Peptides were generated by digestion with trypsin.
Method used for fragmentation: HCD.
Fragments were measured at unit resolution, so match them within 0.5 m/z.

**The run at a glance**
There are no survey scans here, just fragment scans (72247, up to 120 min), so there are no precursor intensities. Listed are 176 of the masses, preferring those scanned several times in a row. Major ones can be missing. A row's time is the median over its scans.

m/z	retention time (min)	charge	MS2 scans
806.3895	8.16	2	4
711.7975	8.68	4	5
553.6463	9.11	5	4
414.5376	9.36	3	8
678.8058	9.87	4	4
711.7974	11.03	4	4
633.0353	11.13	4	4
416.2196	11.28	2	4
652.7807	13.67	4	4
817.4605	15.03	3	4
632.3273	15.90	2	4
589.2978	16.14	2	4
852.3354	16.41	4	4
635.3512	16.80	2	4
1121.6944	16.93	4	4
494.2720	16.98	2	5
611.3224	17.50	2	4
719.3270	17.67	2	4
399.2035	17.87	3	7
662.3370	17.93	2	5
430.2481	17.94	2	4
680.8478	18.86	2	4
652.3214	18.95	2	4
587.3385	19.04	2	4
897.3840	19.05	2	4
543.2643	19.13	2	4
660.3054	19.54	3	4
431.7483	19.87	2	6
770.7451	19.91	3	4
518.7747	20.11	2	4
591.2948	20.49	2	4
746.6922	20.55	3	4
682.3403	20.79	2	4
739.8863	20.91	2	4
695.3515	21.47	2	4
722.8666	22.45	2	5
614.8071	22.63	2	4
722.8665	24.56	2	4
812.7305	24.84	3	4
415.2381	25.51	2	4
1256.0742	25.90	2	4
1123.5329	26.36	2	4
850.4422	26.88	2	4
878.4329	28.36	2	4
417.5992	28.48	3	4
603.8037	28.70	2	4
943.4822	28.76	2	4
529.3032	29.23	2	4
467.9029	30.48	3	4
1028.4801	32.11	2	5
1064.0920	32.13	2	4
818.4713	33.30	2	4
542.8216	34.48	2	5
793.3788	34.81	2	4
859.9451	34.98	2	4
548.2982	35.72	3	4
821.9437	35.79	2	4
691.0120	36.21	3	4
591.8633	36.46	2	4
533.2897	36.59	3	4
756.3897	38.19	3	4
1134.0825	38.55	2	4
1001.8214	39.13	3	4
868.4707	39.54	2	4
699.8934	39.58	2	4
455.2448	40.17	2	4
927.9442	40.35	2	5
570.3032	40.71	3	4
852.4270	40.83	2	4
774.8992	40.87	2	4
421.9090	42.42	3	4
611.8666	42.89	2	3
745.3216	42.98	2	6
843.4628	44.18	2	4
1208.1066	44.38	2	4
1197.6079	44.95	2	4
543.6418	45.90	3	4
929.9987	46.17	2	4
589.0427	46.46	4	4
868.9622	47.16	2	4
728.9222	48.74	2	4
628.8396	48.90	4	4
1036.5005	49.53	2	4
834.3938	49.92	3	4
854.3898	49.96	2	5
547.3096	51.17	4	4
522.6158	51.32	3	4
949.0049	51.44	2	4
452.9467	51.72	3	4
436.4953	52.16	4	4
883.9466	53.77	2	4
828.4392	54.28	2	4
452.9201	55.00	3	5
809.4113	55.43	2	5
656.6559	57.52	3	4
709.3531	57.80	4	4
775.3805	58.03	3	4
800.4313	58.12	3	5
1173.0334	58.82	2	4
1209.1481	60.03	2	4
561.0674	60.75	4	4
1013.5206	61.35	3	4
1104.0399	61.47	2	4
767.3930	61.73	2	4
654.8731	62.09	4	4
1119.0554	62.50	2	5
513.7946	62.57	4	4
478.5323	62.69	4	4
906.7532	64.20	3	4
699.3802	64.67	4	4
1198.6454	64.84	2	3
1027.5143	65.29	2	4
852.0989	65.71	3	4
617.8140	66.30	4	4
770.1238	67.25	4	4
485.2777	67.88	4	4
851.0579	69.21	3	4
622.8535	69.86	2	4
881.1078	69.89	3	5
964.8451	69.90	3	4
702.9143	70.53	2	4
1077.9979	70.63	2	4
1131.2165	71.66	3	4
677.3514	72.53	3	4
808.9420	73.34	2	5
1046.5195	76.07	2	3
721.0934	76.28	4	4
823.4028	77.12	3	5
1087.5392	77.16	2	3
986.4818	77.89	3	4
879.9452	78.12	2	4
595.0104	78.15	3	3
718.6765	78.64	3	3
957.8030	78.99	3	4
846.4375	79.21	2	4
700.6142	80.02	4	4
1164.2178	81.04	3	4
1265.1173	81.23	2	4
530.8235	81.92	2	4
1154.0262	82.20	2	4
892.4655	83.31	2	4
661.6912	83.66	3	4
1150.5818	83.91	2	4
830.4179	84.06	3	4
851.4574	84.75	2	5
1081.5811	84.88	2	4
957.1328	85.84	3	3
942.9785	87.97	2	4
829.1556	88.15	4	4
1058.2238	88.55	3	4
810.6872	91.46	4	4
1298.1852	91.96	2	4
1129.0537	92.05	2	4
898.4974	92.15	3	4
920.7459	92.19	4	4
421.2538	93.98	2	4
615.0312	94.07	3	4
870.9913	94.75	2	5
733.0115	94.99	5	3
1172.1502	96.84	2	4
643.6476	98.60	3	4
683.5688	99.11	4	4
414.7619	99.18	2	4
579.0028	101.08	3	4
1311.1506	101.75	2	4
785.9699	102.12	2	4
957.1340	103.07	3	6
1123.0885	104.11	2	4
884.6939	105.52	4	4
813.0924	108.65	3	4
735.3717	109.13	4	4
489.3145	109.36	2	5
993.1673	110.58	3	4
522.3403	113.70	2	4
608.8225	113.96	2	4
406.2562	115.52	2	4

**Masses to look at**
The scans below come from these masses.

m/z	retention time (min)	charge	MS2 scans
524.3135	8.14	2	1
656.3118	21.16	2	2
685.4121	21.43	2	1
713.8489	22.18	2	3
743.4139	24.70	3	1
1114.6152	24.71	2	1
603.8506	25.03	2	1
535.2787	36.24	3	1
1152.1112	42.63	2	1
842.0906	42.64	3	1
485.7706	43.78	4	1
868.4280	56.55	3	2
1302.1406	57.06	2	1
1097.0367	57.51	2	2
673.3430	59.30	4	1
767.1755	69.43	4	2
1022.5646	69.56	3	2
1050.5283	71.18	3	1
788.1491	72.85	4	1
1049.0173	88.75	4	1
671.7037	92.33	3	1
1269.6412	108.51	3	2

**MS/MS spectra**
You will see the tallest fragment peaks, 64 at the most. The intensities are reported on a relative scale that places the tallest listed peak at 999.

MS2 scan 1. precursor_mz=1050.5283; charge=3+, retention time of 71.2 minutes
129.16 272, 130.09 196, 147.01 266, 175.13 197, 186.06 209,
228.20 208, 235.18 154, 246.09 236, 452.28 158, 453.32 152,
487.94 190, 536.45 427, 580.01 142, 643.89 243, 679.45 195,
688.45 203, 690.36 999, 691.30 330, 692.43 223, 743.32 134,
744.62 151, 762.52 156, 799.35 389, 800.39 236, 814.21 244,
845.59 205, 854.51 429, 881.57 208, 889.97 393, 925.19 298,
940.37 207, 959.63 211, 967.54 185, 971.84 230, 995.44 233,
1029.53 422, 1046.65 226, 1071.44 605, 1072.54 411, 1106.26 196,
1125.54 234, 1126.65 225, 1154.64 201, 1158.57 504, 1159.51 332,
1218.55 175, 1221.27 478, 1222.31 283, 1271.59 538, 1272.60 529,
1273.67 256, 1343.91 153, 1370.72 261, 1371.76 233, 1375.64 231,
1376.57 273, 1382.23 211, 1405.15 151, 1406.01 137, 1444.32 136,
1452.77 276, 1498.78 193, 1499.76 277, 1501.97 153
Fragment ions: [(147.01, "y1 +K"), (246.09, "y2 +V"), (487.94, "y8^2"), (1071.44, "y9 +P"), (536.45, "y9^2"), (1158.57, "y10 +S"), (580.01, "y10^2"), (1271.59, "y11 +I"), (1370.72, "y12 +V"), (1498.78, "y14 +GA"), (814.21, "y15^2 +Q"), (940.37, "y26^3"), (1375.64, "b14"), (688.45, "b14^2"), (854.51, "b17^2 +FQG"), (889.97, "b18^2 +A"), (1501.97, "b29^2"), (1072.54, "y9 M+1"), (1159.51, "y10 M+1"), (1272.60, "y11 M+1"), (1371.76, "y12 M+1")]
Candidate: SGEGM(+15.99)GIRLDNASAFQGAVISPHYDSLLVK selected as M+1
Reliability: 0.55
Competing matches: SGEGM(+15.99)GIRLDN(+0.98)ASAFQGAVISPHYDSLLVK (confidence 0.25)
A deamidated peptide is hard to tell from a heavier isotope of the unmodified one.

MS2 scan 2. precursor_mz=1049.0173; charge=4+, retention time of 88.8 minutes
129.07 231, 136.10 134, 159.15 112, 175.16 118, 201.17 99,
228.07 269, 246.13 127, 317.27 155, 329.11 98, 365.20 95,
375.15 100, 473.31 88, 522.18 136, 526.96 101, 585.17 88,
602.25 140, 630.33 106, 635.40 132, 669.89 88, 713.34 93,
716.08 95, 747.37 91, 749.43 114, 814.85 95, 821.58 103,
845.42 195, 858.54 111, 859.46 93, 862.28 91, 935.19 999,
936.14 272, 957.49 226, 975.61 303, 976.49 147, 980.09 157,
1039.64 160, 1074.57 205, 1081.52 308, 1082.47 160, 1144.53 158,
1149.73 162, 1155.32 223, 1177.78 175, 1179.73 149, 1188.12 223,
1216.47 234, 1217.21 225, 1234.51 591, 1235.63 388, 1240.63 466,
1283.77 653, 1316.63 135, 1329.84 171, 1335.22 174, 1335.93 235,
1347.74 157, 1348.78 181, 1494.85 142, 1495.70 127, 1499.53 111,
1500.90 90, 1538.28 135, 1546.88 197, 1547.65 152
Fragment ions: [(175.16, "y1 +R"), (473.31, "y4 +VKA"), (845.42, "y7 +EQD"), (1499.53, "y13"), (980.09, "y17^2"), (1546.88, "y28^2"), (1074.57, "y29^3 +K"), (228.07, "b3-H2O or y2-H2O"), (246.13, "y2 or b3"), (1240.63, "y34^3 or b35^3"), (1316.63, "y36^3 or b37^3"), (136.10, "Y immonium")]
Candidate: STGVEASIQVKPSYGLTDSEIASMIKDSMSYAEQDVKAR selected as M+1
Reliability: 0.98
Competing matches: none close

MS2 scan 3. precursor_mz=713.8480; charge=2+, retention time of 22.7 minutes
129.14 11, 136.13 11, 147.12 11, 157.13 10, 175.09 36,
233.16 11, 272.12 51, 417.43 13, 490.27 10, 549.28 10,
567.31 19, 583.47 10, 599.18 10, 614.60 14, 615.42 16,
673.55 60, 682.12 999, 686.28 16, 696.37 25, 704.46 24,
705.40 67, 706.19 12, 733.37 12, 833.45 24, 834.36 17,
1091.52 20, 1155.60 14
Fragment ions: nothing assigned
Candidate: none found

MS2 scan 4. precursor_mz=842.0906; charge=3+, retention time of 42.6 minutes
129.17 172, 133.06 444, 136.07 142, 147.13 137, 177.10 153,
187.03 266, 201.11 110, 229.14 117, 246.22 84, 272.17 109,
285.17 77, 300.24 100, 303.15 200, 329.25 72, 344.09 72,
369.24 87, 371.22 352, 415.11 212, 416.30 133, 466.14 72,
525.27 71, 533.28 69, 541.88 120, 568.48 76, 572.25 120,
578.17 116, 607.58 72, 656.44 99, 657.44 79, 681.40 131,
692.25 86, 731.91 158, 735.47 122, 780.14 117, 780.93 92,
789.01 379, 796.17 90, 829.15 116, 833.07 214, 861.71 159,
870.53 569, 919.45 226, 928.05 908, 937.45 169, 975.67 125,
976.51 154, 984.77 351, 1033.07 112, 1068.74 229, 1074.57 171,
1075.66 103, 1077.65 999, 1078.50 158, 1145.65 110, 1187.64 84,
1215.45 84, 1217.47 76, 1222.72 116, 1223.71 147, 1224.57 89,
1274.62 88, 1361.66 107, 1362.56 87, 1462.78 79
Fragment ions: [(147.13, "y1 +K"), (246.22, "y2 +V"), (303.15, "y3 +G"), (416.30, "y4 +I"), (572.25, "y6 +GV"), (735.47, "y7 +Y"), (937.45, "y9 +TT"), (1074.57, "y10 +H"), (1145.65, "y11 +A"), (1274.62, "y12 +E"), (1361.66, "y13 +S"), (1462.78, "y14 +T"), (731.91, "y14^2"), (789.01, "y15^2 +N"), (870.53, "y16^2 +Y"), (928.05, "y17^2 +D"), (984.77, "y18^2 +I"), (1077.65, "y20^2 +AD"), (371.22, "b3 +TLR"), (129.17, "y1-H2O"), (229.14, "y2-NH3"), (285.17, "y3-H2O"), (975.67, "y18-H2O^2"), (1033.07, "y19-H2O^2"), (1068.74, "y20-H2O^2"), (187.03, "a2"), (681.40, "y13^2 or b12-H2O^2"), (136.07, "Y immonium"), (1075.66, "y10 M+1"), (1362.56, "y13 M+1")]
Candidate: TLRADIDYNTSEAHTTYGVIGVK
Reliability: 0.99
Competing matches: none close

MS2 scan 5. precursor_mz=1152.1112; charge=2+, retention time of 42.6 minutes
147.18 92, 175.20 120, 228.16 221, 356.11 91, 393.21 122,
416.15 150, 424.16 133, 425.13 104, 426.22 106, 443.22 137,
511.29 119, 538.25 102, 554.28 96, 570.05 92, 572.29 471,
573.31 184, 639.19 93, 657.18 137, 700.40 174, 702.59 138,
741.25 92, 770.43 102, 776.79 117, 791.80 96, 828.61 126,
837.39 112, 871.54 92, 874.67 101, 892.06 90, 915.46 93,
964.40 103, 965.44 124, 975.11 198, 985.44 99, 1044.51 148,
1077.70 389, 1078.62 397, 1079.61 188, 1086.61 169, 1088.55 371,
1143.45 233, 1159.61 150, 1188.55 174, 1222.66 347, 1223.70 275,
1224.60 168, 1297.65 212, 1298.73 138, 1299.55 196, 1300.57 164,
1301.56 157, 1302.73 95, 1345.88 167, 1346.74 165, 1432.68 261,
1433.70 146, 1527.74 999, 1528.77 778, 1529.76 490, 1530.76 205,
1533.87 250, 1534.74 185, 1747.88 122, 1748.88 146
Fragment ions: [(147.18, "y1 +K"), (572.29, "y5"), (700.40, "y6 +K"), (828.61, "y7 +Q"), (915.46, "y8 +S"), (1044.51, "y9 +E"), (1159.61, "y10 +D"), (1432.68, "y13 +SSV"), (1533.87, "y14 +T"), (1747.88, "y16 +TL"), (874.67, "y16^2"), (228.16, "b3 +GGL"), (356.11, "b4 +Q"), (443.22, "b5 +S"), (770.43, "b8 +ITL"), (871.54, "b9 +T"), (554.28, "y5-H2O"), (426.22, "b5-NH3"), (538.25, "b6-H2O"), (573.31, "y5 M+1"), (1433.70, "y13 M+1"), (1534.74, "y14 M+1"), (1748.88, "y16 M+1")]
Candidate: GGLQSITLTSSVDESQKPNTLK
Reliability: 0.99
Competing matches: none close

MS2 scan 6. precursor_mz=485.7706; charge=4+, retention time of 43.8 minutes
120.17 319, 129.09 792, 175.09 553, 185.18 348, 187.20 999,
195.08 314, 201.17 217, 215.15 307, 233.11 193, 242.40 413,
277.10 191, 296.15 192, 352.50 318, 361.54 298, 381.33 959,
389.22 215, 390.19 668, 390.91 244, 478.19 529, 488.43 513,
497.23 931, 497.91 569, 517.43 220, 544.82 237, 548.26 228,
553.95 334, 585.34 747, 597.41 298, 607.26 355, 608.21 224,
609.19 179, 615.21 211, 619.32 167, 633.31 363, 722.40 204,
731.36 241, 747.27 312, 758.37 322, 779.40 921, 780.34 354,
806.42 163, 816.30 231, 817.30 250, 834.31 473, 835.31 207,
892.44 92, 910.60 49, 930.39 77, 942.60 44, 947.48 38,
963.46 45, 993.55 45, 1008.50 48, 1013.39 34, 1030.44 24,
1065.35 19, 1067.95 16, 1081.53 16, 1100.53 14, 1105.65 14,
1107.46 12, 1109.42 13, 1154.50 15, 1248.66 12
Fragment ions: [(175.09, "y1 +R"), (585.34, "y5"), (722.40, "y6 +H"), (779.40, "y7 +G"), (390.19, "y7^2"), (892.44, "y8 +I"), (993.55, "y9 +T"), (497.23, "y9^2"), (553.95, "y10^2 +L"), (597.41, "y11^2 +S"), (389.22, "b3 +KIF"), (195.08, "b3^2"), (633.31, "b5 +ED"), (747.27, "b6 +N"), (947.48, "b8 +SL"), (544.82, "y10-H2O^2"), (615.21, "b5-H2O"), (816.30, "b7-H2O"), (817.30, "b7-NH3"), (930.39, "b8-NH3"), (1030.44, "b9-H2O"), (806.42, "a7"), (834.31, "b7 or b15^2"), (120.17, "F immonium"), (780.34, "y7 M+1")]
Candidate: KIFEDNSLTIGHTPLVR
Reliability: 0.99
Competing matches: none close

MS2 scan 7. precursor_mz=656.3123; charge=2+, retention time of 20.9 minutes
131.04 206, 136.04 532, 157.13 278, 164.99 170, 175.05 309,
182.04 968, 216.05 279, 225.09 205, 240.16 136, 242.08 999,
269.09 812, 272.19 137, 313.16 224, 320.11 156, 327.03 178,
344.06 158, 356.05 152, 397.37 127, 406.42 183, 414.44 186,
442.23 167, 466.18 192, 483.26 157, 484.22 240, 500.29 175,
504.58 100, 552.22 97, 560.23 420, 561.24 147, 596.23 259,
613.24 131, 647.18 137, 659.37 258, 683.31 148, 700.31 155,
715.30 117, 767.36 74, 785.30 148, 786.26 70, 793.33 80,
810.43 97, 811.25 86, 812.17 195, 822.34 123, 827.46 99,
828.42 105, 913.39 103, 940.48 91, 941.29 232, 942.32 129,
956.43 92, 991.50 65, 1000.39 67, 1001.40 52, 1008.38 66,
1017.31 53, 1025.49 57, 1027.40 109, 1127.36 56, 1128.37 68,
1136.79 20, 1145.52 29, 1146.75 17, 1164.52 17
Fragment ions: [(182.04, "y1 +Y"), (269.09, "y2 +S"), (356.05, "y3 +S"), (484.22, "y4 +Q"), (500.29, "y8^2"), (242.08, "b2 +IQ"), (313.16, "b3 +A"), (442.23, "b4 +E"), (613.24, "b5 +K(+43.01)"), (700.31, "b6 +S"), (828.42, "b7 +Q"), (956.43, "b8 +Q"), (466.18, "y4-H2O"), (225.09, "b2-NH3"), (596.23, "b5-NH3"), (683.31, "b6-NH3"), (810.43, "b7-H2O"), (1025.49, "b9-H2O"), (647.18, "precursor-H2O^2"), (136.04, "Y immonium")]
Candidate: IQAEK(+43.01)SQQSSY
Reliability: 0.90
Competing matches: none close

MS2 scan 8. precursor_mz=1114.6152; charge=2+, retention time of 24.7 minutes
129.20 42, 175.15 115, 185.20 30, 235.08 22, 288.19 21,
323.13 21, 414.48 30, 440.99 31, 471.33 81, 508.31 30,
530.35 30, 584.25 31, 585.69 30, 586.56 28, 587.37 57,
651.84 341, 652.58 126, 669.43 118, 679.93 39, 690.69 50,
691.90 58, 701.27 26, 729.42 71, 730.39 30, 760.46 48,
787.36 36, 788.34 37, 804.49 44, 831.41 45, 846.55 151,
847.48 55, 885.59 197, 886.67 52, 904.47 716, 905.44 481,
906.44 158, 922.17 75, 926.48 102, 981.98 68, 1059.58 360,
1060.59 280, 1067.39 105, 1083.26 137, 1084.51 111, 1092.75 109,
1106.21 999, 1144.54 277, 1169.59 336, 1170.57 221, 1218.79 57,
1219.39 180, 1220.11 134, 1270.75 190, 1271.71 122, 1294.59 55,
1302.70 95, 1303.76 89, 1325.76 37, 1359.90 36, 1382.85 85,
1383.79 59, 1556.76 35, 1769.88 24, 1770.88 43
Fragment ions: [(175.15, "y1 +R"), (508.31, "y4 +PHV"), (846.55, "y7 +PLQ"), (1059.58, "y9 +GR"), (1302.70, "y11 +KD"), (651.84, "y11^2"), (787.36, "y14^2 +GVD"), (185.20, "b2 +IA"), (471.33, "b5 +TGQ"), (584.25, "b6 +I"), (926.48, "b10"), (1169.59, "b12 +KD"), (1382.85, "b14 +GR"), (691.90, "b14^2"), (1556.76, "y14-NH3"), (847.48, "y7 M+1"), (1060.59, "y9 M+1"), (1170.57, "b12 M+1"), (1303.76, "y11 M+1"), (1383.79, "b14 M+1")]
Candidate: IATGQIAGVDKDGRPLQPHVR
Reliability: 0.99
Competing matches: none close

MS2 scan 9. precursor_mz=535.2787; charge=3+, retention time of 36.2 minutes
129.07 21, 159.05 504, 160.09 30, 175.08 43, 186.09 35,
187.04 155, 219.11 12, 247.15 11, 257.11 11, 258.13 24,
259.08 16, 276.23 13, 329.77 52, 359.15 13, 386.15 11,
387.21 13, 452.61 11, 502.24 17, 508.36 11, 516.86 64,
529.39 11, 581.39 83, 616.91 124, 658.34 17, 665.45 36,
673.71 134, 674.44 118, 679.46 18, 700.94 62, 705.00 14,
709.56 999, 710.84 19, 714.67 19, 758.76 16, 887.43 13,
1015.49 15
Fragment ions: [(175.08, "y1 +R"), (329.77, "y5^2"), (516.86, "y8^2 +QMD"), (581.39, "y9^2 +E"), (616.91, "y10^2 +A"), (673.71, "y11^2 +N"), (709.56, "y12^2 +A"), (187.04, "b2 +SV"), (159.05, "a2")]
Candidate: SVANAEQMDRLLTR
Reliability: 0.99
Competing matches: none close

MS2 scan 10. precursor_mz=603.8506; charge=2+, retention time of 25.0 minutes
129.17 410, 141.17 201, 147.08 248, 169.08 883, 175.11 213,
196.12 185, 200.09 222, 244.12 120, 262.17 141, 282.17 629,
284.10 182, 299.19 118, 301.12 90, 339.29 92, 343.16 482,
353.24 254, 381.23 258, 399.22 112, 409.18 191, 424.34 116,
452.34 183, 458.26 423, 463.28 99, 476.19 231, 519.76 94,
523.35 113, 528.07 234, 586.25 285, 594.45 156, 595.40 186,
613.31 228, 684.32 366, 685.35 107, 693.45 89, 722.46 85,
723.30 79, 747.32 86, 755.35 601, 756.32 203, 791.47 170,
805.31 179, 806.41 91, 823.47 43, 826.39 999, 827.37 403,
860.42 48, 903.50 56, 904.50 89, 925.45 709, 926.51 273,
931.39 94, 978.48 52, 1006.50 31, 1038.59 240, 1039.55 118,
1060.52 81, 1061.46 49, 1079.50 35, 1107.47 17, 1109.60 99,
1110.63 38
Fragment ions: [(175.11, "y1 +R"), (399.22, "y3 +SH"), (613.31, "y5 +TL"), (684.32, "y6 +A"), (343.16, "y6^2"), (755.35, "y7 +A"), (826.39, "y8 +A"), (925.45, "y9 +V"), (463.28, "y9^2"), (1038.59, "y10 +I"), (519.76, "y10^2"), (1109.60, "y11 +A"), (169.08, "b2 +PA"), (282.17, "b3 +I"), (381.23, "b4 +V"), (452.34, "b5 +A"), (523.35, "b6 +A"), (594.45, "b7 +A"), (141.17, "a2"), (353.24, "a4"), (424.34, "a5"), (685.35, "y6 M+1"), (756.32, "y7 M+1"), (827.37, "y8 M+1"), (926.51, "y9 M+1"), (1039.55, "y10 M+1"), (1110.63, "y11 M+1")]
Candidate: PAIVAAATLSHR
Reliability: 0.99
Competing matches: none close

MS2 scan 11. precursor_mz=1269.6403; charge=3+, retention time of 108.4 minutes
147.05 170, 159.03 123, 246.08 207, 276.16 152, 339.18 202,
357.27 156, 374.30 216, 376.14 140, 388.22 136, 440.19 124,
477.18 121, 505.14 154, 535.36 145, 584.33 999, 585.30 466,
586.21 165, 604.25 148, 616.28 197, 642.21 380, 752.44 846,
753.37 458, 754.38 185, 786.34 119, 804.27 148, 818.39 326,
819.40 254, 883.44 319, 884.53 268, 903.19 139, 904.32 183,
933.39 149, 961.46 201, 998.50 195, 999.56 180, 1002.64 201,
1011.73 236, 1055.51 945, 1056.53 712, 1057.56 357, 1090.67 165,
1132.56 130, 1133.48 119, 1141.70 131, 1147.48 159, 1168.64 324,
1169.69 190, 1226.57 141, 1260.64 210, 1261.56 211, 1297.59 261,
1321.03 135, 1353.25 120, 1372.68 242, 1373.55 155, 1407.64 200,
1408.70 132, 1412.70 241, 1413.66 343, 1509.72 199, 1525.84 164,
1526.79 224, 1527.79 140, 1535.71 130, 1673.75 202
Fragment ions: [(147.05, "y1 +K"), (246.08, "y2 +V"), (374.30, "y3 +Q"), (584.33, "y5 +PL"), (752.44, "y7 +PA"), (883.44, "y8 +M"), (998.50, "y9 +D"), (1055.51, "y10 +G"), (1168.64, "y11 +I"), (1297.59, "y12 +E"), (1412.70, "y13 +D"), (1525.84, "y14 +L"), (276.16, "b3 +GAF"), (505.14, "b6 +TGA"), (604.25, "b7 +V"), (961.46, "b10 +SNR"), (1147.48, "b12 +EG"), (1260.64, "b13 +L"), (1407.64, "b14 +F"), (1535.71, "b15 +Q"), (904.32, "b18^2 +AAE"), (1011.73, "b21^2 +GGT"), (1141.70, "b23^2 +LF"), (357.27, "y3-NH3"), (1002.64, "b21-H2O^2"), (1132.56, "b23-H2O^2"), (477.18, "a6"), (585.30, "y5 M+1"), (753.37, "y7 M+1"), (1056.53, "y10 M+1"), (1169.69, "y11 M+1"), (1408.70, "b14 M+1")]
Candidate: GAFTGAVSNREGLFQAAEGGTLFLDEIGDMPAPLQVK
Reliability: 0.99
Competing matches: none close

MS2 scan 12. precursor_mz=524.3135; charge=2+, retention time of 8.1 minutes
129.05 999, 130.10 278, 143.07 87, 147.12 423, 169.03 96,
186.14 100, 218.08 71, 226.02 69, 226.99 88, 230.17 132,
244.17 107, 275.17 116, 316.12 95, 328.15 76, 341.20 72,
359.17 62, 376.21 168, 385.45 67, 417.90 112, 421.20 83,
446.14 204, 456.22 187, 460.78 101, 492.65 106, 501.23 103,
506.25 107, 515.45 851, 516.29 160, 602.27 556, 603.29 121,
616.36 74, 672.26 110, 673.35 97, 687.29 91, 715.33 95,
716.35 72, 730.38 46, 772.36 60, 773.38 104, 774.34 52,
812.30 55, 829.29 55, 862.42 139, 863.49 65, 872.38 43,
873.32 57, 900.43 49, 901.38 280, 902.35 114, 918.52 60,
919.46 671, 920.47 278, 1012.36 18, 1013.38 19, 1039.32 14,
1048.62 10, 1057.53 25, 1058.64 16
Fragment ions: [(147.12, "y1 +K"), (275.17, "y2 +K"), (376.21, "y3 +T"), (602.27, "y5 +PE"), (715.33, "y6 +L"), (862.42, "y7 +F"), (919.46, "y8 +G"), (186.14, "b2 +KG"), (446.14, "b4 +FL"), (672.26, "b6 +PE"), (773.38, "b7 +T"), (901.38, "b8 +K"), (129.05, "y1-H2O"), (359.17, "y3-NH3"), (244.17, "y4-H2O^2"), (169.03, "b2-NH3"), (316.12, "b3-NH3"), (515.45, "precursor-H2O^2"), (603.29, "y5 M+1"), (774.34, "b7 M+1"), (863.49, "y7 M+1"), (902.35, "b8 M+1"), (920.47, "y8 M+1")]
Candidate: KGFLPETKK
Reliability: 0.99
Competing matches: none close

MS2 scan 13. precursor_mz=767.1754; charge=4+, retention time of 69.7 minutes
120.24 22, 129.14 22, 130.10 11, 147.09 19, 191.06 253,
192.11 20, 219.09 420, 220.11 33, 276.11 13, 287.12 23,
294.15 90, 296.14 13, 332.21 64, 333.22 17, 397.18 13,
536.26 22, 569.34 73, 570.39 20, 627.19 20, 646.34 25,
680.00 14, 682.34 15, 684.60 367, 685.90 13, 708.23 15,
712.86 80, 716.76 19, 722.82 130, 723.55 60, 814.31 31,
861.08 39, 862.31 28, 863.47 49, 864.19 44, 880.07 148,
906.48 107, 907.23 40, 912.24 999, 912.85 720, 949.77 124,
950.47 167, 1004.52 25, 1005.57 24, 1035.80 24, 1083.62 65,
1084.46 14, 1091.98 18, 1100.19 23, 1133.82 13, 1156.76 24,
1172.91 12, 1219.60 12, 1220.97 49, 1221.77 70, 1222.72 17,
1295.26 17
Fragment ions: [(294.15, "y2 +FK"), (536.26, "y4 +LE"), (1083.62, "y18^2"), (861.08, "y22^3"), (880.07, "y23^3 +G"), (912.24, "y24^3 +P"), (949.77, "y25^3 +L"), (219.09, "b2 +AF"), (332.21, "b3 +L"), (129.14, "y1-H2O"), (191.06, "a2"), (722.82, "y18^3 or y12^2"), (906.48, "y24-H2O^3 or y24-NH3^3"), (120.24, "F immonium")]
Candidate: AFLPGSLVDVRPVRDTLHLEGKELEFK
Reliability: 0.99
Competing matches: none close

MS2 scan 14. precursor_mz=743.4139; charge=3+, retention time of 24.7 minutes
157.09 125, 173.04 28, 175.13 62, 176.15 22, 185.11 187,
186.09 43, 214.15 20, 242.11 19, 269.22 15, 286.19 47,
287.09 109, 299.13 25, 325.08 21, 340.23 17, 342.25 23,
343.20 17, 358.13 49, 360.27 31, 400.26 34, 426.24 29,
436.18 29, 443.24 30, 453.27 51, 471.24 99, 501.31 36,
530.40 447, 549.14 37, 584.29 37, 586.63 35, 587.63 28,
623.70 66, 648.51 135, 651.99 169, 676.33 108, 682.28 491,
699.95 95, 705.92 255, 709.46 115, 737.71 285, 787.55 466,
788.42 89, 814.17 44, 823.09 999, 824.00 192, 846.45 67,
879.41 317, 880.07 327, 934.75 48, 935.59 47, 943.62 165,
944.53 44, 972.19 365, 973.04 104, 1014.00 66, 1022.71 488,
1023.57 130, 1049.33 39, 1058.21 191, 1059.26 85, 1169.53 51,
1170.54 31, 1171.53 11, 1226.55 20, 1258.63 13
The same neutral mass as scan 8, at another charge and at about the same time. The peaks in common include scan 8's b2, b5, b6, b12, y1, y7, y11^2 and y14^2.
Fragment ions: [(175.13, "y1 +R"), (846.45, "y7"), (530.40, "y9^2 +GR"), (651.99, "y11^2 +KD"), (709.46, "y12^2 +D"), (787.55, "y14^2 +GV"), (823.09, "y15^2 +A"), (549.14, "y15^3"), (879.41, "y16^2 +I"), (943.62, "y17^2 +Q"), (972.19, "y18^2 +G"), (648.51, "y18^3"), (1022.71, "y19^2 +T"), (682.28, "y19^3"), (1058.21, "y20^2 +A"), (705.92, "y20^3"), (185.11, "b2 +IA"), (286.19, "b3 +T"), (471.24, "b5 +GQ"), (584.29, "b6 +I"), (1169.53, "b12"), (1226.55, "b13 +G"), (453.27, "b5-H2O"), (443.24, "a5"), (157.09, "a2 or y1-H2O"), (737.71, "precursor-H2O^3"), (1170.54, "b12 M+1")]
Candidate: IATGQIAGVDKDGRPLQPHVR
Reliability: 0.99
Competing matches: none close

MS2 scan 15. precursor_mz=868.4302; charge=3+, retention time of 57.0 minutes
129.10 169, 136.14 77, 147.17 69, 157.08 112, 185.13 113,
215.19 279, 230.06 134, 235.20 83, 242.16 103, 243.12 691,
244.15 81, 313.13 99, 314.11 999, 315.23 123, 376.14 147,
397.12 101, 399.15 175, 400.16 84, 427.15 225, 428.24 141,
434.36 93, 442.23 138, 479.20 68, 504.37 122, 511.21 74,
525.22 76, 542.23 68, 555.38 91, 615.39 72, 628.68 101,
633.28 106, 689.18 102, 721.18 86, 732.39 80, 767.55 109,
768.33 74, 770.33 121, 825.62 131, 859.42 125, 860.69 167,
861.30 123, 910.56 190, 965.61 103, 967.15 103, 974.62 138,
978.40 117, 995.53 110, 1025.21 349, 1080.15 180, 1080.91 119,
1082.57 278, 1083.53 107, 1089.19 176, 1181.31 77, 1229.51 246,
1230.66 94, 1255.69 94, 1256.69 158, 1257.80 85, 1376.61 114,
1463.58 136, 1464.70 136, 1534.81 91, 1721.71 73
Fragment ions: [(147.17, "y1 +K"), (376.14, "y3 +TQ"), (633.28, "y5 +EQ"), (770.33, "y6 +H"), (434.36, "y7^2 +P"), (995.53, "y8 +Q"), (1082.57, "y9 +S"), (542.23, "y9^2"), (1229.51, "y10 +F"), (1376.61, "y11 +F"), (689.18, "y11^2"), (1463.58, "y12 +S"), (732.39, "y12^2"), (1534.81, "y13 +A"), (825.62, "y14^2 +D"), (860.69, "y15^2 +A"), (910.56, "y16^2 +V"), (974.62, "y17^2 +Q"), (1025.21, "y18^2 +T"), (1089.19, "y19^2 +Q"), (1181.31, "y21^2 +AL"), (243.12, "b2 +LE"), (314.11, "b3 +A"), (427.15, "b4 +L"), (555.38, "b5 +Q"), (442.23, "b8^2 +TQV"), (978.40, "y8-NH3"), (965.61, "y17-H2O^2"), (1080.15, "y19-H2O^2"), (399.15, "a4"), (1083.53, "y9 M+1"), (1230.66, "y10 M+1"), (1464.70, "y12 M+1")]
Candidate: LEALQTQVADASFFSQPHEQTQK
Reliability: 0.99
Competing matches: none close

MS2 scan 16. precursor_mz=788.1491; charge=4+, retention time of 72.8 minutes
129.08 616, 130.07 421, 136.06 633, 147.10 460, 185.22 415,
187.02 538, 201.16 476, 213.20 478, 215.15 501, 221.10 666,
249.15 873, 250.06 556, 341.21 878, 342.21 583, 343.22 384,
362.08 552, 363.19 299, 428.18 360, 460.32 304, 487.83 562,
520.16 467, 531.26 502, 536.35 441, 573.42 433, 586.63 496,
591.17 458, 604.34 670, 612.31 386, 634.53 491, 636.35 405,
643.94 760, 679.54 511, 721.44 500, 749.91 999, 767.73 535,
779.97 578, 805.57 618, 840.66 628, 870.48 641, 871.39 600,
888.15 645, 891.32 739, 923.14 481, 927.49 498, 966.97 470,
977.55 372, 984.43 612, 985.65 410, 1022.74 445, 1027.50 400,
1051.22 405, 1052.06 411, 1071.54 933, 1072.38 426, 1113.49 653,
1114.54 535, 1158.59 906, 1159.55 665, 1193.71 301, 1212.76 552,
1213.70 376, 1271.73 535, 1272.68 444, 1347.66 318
Fragment ions: [(147.10, "y1 +K"), (1071.54, "y9"), (1158.59, "y10 +S"), (1271.73, "y11 +I"), (923.14, "y17^2"), (966.97, "y18^2 +S"), (891.32, "y25^3"), (129.08, "y1-H2O"), (341.21, "y3-H2O"), (136.06, "Y immonium"), (1072.38, "y9 M+1"), (1159.55, "y10 M+1"), (1272.68, "y11 M+1")]
Candidate: SGEGM(+15.99)GIRLDNASAFQGAVISPHYDSLLVK selected as M+1
Reliability: 0.85
Competing matches: none close

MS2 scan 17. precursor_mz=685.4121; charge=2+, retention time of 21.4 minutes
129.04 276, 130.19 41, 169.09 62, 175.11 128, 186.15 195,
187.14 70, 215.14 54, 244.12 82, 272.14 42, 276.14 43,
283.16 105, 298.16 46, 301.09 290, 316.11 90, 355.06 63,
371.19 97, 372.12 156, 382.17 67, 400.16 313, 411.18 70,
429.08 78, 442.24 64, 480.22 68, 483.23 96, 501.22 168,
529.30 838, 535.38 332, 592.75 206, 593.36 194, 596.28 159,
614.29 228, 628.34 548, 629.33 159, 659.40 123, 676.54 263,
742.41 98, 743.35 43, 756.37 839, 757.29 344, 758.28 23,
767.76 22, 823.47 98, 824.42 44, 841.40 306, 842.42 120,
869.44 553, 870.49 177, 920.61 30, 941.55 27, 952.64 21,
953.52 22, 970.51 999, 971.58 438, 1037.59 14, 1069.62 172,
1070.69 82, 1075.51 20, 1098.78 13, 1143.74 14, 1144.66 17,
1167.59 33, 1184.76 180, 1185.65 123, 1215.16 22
Fragment ions: [(175.11, "y1 +R"), (276.14, "y2 +T"), (529.30, "y5 +PVG"), (628.34, "y6 +V"), (756.37, "y7 +K"), (869.44, "y8 +I"), (970.51, "y9 +T"), (1069.62, "y10 +V"), (535.38, "y10^2"), (1184.76, "y11 +D"), (592.75, "y11^2"), (186.15, "b2 +GK"), (301.09, "b3 +D"), (400.16, "b4 +V"), (501.22, "b5 +T"), (614.29, "b6 +I"), (742.41, "b7 +K"), (841.40, "b8 +V"), (1037.59, "b10 +PV"), (316.11, "y3-NH3"), (952.64, "y9-H2O"), (953.52, "y9-NH3"), (169.09, "b2-NH3"), (283.16, "b3-H2O"), (382.17, "b4-H2O"), (483.23, "b5-H2O"), (596.28, "b6-H2O"), (823.47, "b8-H2O"), (920.61, "b9-H2O"), (372.12, "a4"), (676.54, "precursor-H2O^2"), (629.33, "y6 M+1"), (743.35, "b7 M+1"), (757.29, "y7 M+1"), (842.42, "b8 M+1"), (870.49, "y8 M+1"), (971.58, "y9 M+1"), (1070.69, "y10 M+1"), (1185.65, "y11 M+1")]
Candidate: GKDVTIKVPVGTR
Reliability: 0.99
Competing matches: none close

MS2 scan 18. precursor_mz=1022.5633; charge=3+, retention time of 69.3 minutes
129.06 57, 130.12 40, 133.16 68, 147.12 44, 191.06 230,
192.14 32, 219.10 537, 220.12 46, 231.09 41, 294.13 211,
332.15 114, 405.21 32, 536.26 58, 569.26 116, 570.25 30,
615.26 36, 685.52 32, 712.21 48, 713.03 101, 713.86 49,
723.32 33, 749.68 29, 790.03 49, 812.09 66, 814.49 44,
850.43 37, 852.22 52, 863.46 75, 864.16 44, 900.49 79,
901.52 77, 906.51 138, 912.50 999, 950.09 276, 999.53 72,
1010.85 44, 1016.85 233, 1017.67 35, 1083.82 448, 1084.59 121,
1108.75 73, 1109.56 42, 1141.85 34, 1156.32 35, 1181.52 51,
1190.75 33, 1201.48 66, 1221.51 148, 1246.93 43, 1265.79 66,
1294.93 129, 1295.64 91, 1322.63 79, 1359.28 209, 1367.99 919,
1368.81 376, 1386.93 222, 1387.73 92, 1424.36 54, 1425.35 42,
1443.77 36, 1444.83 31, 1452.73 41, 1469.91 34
Same neutral mass as scan 13, at another charge and at about the same time. The peaks in common include that scan's b2, b3, y2, y4, y18^2, y24^3 and y25^3.
Fragment ions: [(147.12, "y1 +K"), (294.13, "y2 +F"), (536.26, "y4 +LE"), (850.43, "y7 +GKE"), (1443.77, "y12"), (1083.82, "y18^2"), (1190.75, "y20^2 +VD"), (1367.99, "y24^2"), (912.50, "y24^3"), (1424.36, "y25^2 +L"), (950.09, "y25^3"), (219.10, "b2 +AF"), (332.15, "b3 +L"), (900.49, "b9"), (999.53, "b10 +V"), (812.09, "b15^2"), (1108.75, "b20^2"), (1201.48, "b22^2 +GK"), (1265.79, "b23^2 +E"), (1386.93, "b25^2 +LE"), (129.06, "y1-H2O"), (405.21, "y3-H2O"), (191.06, "a2"), (569.26, "b11-H2O^2 or b16-H2O^3"), (906.51, "y24-H2O^3 or y24-NH3^3"), (1016.85, "precursor-H2O^3"), (1444.83, "y12 M+1")]
Candidate: AFLPGSLVDVRPVRDTLHLEGKELEFK
Reliability: 0.99
Competing matches: none close

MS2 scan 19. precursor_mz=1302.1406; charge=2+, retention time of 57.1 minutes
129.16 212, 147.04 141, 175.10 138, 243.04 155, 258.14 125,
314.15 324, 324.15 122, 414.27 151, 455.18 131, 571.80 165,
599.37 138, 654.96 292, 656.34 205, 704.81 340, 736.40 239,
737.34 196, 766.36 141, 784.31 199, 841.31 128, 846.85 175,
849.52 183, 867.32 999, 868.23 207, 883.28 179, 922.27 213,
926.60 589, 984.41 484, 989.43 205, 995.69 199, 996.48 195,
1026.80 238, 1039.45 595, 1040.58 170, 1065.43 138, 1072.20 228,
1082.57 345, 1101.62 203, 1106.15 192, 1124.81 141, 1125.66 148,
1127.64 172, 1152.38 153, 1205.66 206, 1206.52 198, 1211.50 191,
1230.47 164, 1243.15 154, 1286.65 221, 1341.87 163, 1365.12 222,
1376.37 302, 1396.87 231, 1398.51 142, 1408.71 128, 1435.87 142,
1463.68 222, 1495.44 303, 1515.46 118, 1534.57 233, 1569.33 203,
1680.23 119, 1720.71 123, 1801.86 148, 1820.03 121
The same neutral mass as scan 15, in a different charge state and at about the same time. The peaks in common include scan 15's b2, b3, y1, y8, y9, y11, y12 and y13.
Fragment ions: [(147.04, "y1 +K"), (867.32, "y7"), (995.69, "y8 +Q"), (1082.57, "y9 +S"), (1376.37, "y11 +FF"), (1463.68, "y12 +S"), (1534.57, "y13 +A"), (1720.71, "y15 +AD"), (1820.03, "y16 +V"), (243.04, "b2 +LE"), (314.15, "b3 +A"), (656.34, "b6 +LQT"), (784.31, "b7 +Q"), (883.28, "b8 +V"), (129.16, "y1-H2O"), (258.14, "y2-NH3"), (1065.43, "y9-NH3"), (1211.50, "y10-H2O"), (1801.86, "y16-H2O"), (766.36, "b7-H2O"), (926.60, "a9"), (868.23, "y7 M+1")]
Candidate: LEALQTQVADASFFSQPHEQTQK
Reliability: 0.99
Competing matches: none close

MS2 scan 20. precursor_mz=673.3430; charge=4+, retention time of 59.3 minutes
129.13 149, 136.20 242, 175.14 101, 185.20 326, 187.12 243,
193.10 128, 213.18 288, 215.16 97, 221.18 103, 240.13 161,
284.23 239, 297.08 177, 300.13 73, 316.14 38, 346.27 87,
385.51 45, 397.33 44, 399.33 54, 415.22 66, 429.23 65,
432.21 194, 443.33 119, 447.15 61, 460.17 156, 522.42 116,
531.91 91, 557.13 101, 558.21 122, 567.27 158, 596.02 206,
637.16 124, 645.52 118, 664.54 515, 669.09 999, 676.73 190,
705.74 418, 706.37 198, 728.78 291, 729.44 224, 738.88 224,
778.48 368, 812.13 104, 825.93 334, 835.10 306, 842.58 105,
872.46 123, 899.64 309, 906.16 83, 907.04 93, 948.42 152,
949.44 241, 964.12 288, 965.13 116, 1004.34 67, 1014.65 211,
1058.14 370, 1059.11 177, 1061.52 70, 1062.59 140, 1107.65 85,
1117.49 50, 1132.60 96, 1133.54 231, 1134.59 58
Fragment ions: [(175.14, "y1 +R"), (429.23, "y7^2"), (522.42, "y9^2 +SV"), (596.02, "y10^2 +F"), (664.54, "y11^2 +H"), (728.78, "y12^2 +E"), (778.48, "y13^2 +V"), (835.10, "y14^2 +L"), (557.13, "y14^3"), (899.64, "y15^2 +E"), (964.12, "y16^2 +E"), (1014.65, "y17^2 +T"), (1058.14, "y18^2 +S"), (705.74, "y18^3"), (1107.65, "y19^2 +V"), (738.88, "y19^3"), (447.15, "b8^2"), (825.93, "y14-H2O^2"), (240.13, "b2-NH3"), (297.08, "b3-NH3"), (460.17, "b4-NH3"), (558.21, "b5-H2O"), (1004.34, "b9-H2O"), (1117.49, "b10-H2O"), (669.09, "precursor-H2O^4"), (136.20, "Y immonium")]
Candidate: QQGYVSTEELVEHFSVSPQTIRR
Reliability: 0.99
Competing matches: none close

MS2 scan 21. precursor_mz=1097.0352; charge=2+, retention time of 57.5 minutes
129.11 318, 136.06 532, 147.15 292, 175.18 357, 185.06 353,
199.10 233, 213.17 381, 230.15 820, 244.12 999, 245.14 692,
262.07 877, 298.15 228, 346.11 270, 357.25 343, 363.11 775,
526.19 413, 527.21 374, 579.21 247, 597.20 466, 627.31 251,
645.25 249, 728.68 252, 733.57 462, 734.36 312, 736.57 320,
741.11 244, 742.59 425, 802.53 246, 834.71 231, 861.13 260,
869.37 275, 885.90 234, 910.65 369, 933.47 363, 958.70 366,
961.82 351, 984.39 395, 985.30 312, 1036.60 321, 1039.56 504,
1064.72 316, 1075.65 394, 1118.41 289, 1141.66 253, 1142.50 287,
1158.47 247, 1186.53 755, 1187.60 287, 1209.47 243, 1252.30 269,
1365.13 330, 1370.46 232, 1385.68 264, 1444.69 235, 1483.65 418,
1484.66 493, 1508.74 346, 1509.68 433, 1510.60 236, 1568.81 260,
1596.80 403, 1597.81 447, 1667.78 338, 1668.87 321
Fragment ions: [(262.07, "y2 +QD"), (363.11, "y3 +T"), (526.19, "y4 +Y"), (597.20, "y5 +A"), (1209.47, "y11"), (741.11, "y13^2 +DR"), (869.37, "y16^2 +AEG"), (213.17, "b2 +VL"), (984.39, "b9"), (1186.53, "b11 +TT"), (1483.65, "b14 +PSI"), (1596.80, "b15 +I"), (1667.78, "b16 +A"), (346.11, "y3-NH3"), (579.21, "y5-H2O"), (185.06, "a2"), (1158.47, "a11"), (1568.81, "a15"), (136.06, "Y immonium"), (985.30, "b9 M+1"), (1187.60, "b11 M+1"), (1597.81, "b15 M+1"), (1668.87, "b16 M+1")]
Candidate: VLENAEGDRTTPSIIAYTQD
Reliability: 0.99
Competing matches: none close

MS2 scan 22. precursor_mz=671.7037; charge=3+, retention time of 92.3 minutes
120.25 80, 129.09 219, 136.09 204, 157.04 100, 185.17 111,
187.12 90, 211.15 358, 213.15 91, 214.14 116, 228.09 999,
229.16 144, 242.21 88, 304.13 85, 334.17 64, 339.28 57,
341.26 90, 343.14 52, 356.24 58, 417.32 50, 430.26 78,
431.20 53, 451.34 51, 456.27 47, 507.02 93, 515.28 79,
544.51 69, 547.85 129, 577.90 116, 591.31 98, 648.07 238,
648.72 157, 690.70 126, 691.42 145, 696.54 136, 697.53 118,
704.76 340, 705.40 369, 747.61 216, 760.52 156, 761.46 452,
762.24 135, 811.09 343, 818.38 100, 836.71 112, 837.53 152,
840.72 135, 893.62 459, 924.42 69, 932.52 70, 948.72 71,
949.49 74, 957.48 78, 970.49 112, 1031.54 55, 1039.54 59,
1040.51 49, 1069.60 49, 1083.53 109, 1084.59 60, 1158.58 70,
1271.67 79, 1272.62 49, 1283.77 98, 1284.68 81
Fragment ions: [(515.28, "y4"), (970.49, "y8"), (1083.53, "y9 +I"), (1283.77, "y11 +SL"), (893.62, "y16^2"), (957.48, "y17^2 +Q"), (228.09, "b2 +VQ"), (341.26, "b3 +L"), (818.38, "b15^2"), (924.42, "b17^2 +LV"), (948.72, "y17-H2O^2"), (211.15, "b2-NH3"), (120.25, "F immonium"), (1084.59, "y9 M+1"), (1284.68, "y11 M+1")]
Candidate: VQLNSGMSLIVRAEHLVF
Reliability: 0.99
Competing matches: none close

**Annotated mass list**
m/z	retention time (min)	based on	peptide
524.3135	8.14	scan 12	KGFLPETKK
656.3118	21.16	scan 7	IQAEK(+43.01)SQQSSY
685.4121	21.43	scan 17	GKDVTIKVPVGTR
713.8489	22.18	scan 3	unknown
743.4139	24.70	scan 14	IATGQIAGVDKDGRPLQPHVR
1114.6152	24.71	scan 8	IATGQIAGVDKDGRPLQPHVR
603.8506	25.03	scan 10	PAIVAAATLSHR
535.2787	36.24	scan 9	SVANAEQMDRLLTR
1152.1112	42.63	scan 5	GGLQSITLTSSVDESQKPNTLK
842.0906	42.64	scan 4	TLRADIDYNTSEAHTTYGVIGVK
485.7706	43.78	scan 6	KIFEDNSLTIGHTPLVR
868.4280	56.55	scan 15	LEALQTQVADASFFSQPHEQTQK
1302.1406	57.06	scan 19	LEALQTQVADASFFSQPHEQTQK
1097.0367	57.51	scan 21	VLENAEGDRTTPSIIAYTQD
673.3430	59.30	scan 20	QQGYVSTEELVEHFSVSPQTIRR
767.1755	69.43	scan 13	AFLPGSLVDVRPVRDTLHLEGKELEFK
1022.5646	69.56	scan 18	AFLPGSLVDVRPVRDTLHLEGKELEFK
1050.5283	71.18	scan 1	SGEGM(+15.99)GIRLDNASAFQGAVISPHYDSLLVK selected as M+1 (uncertain)
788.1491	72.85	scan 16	SGEGM(+15.99)GIRLDNASAFQGAVISPHYDSLLVK selected as M+1
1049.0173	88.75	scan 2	STGVEASIQVKPSYGLTDSEIASMIKDSMSYAEQDVKAR selected as M+1
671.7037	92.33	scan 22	VQLNSGMSLIVRAEHLVF
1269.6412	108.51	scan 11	GAFTGAVSNREGLFQAAEGGTLFLDEIGDMPAPLQVK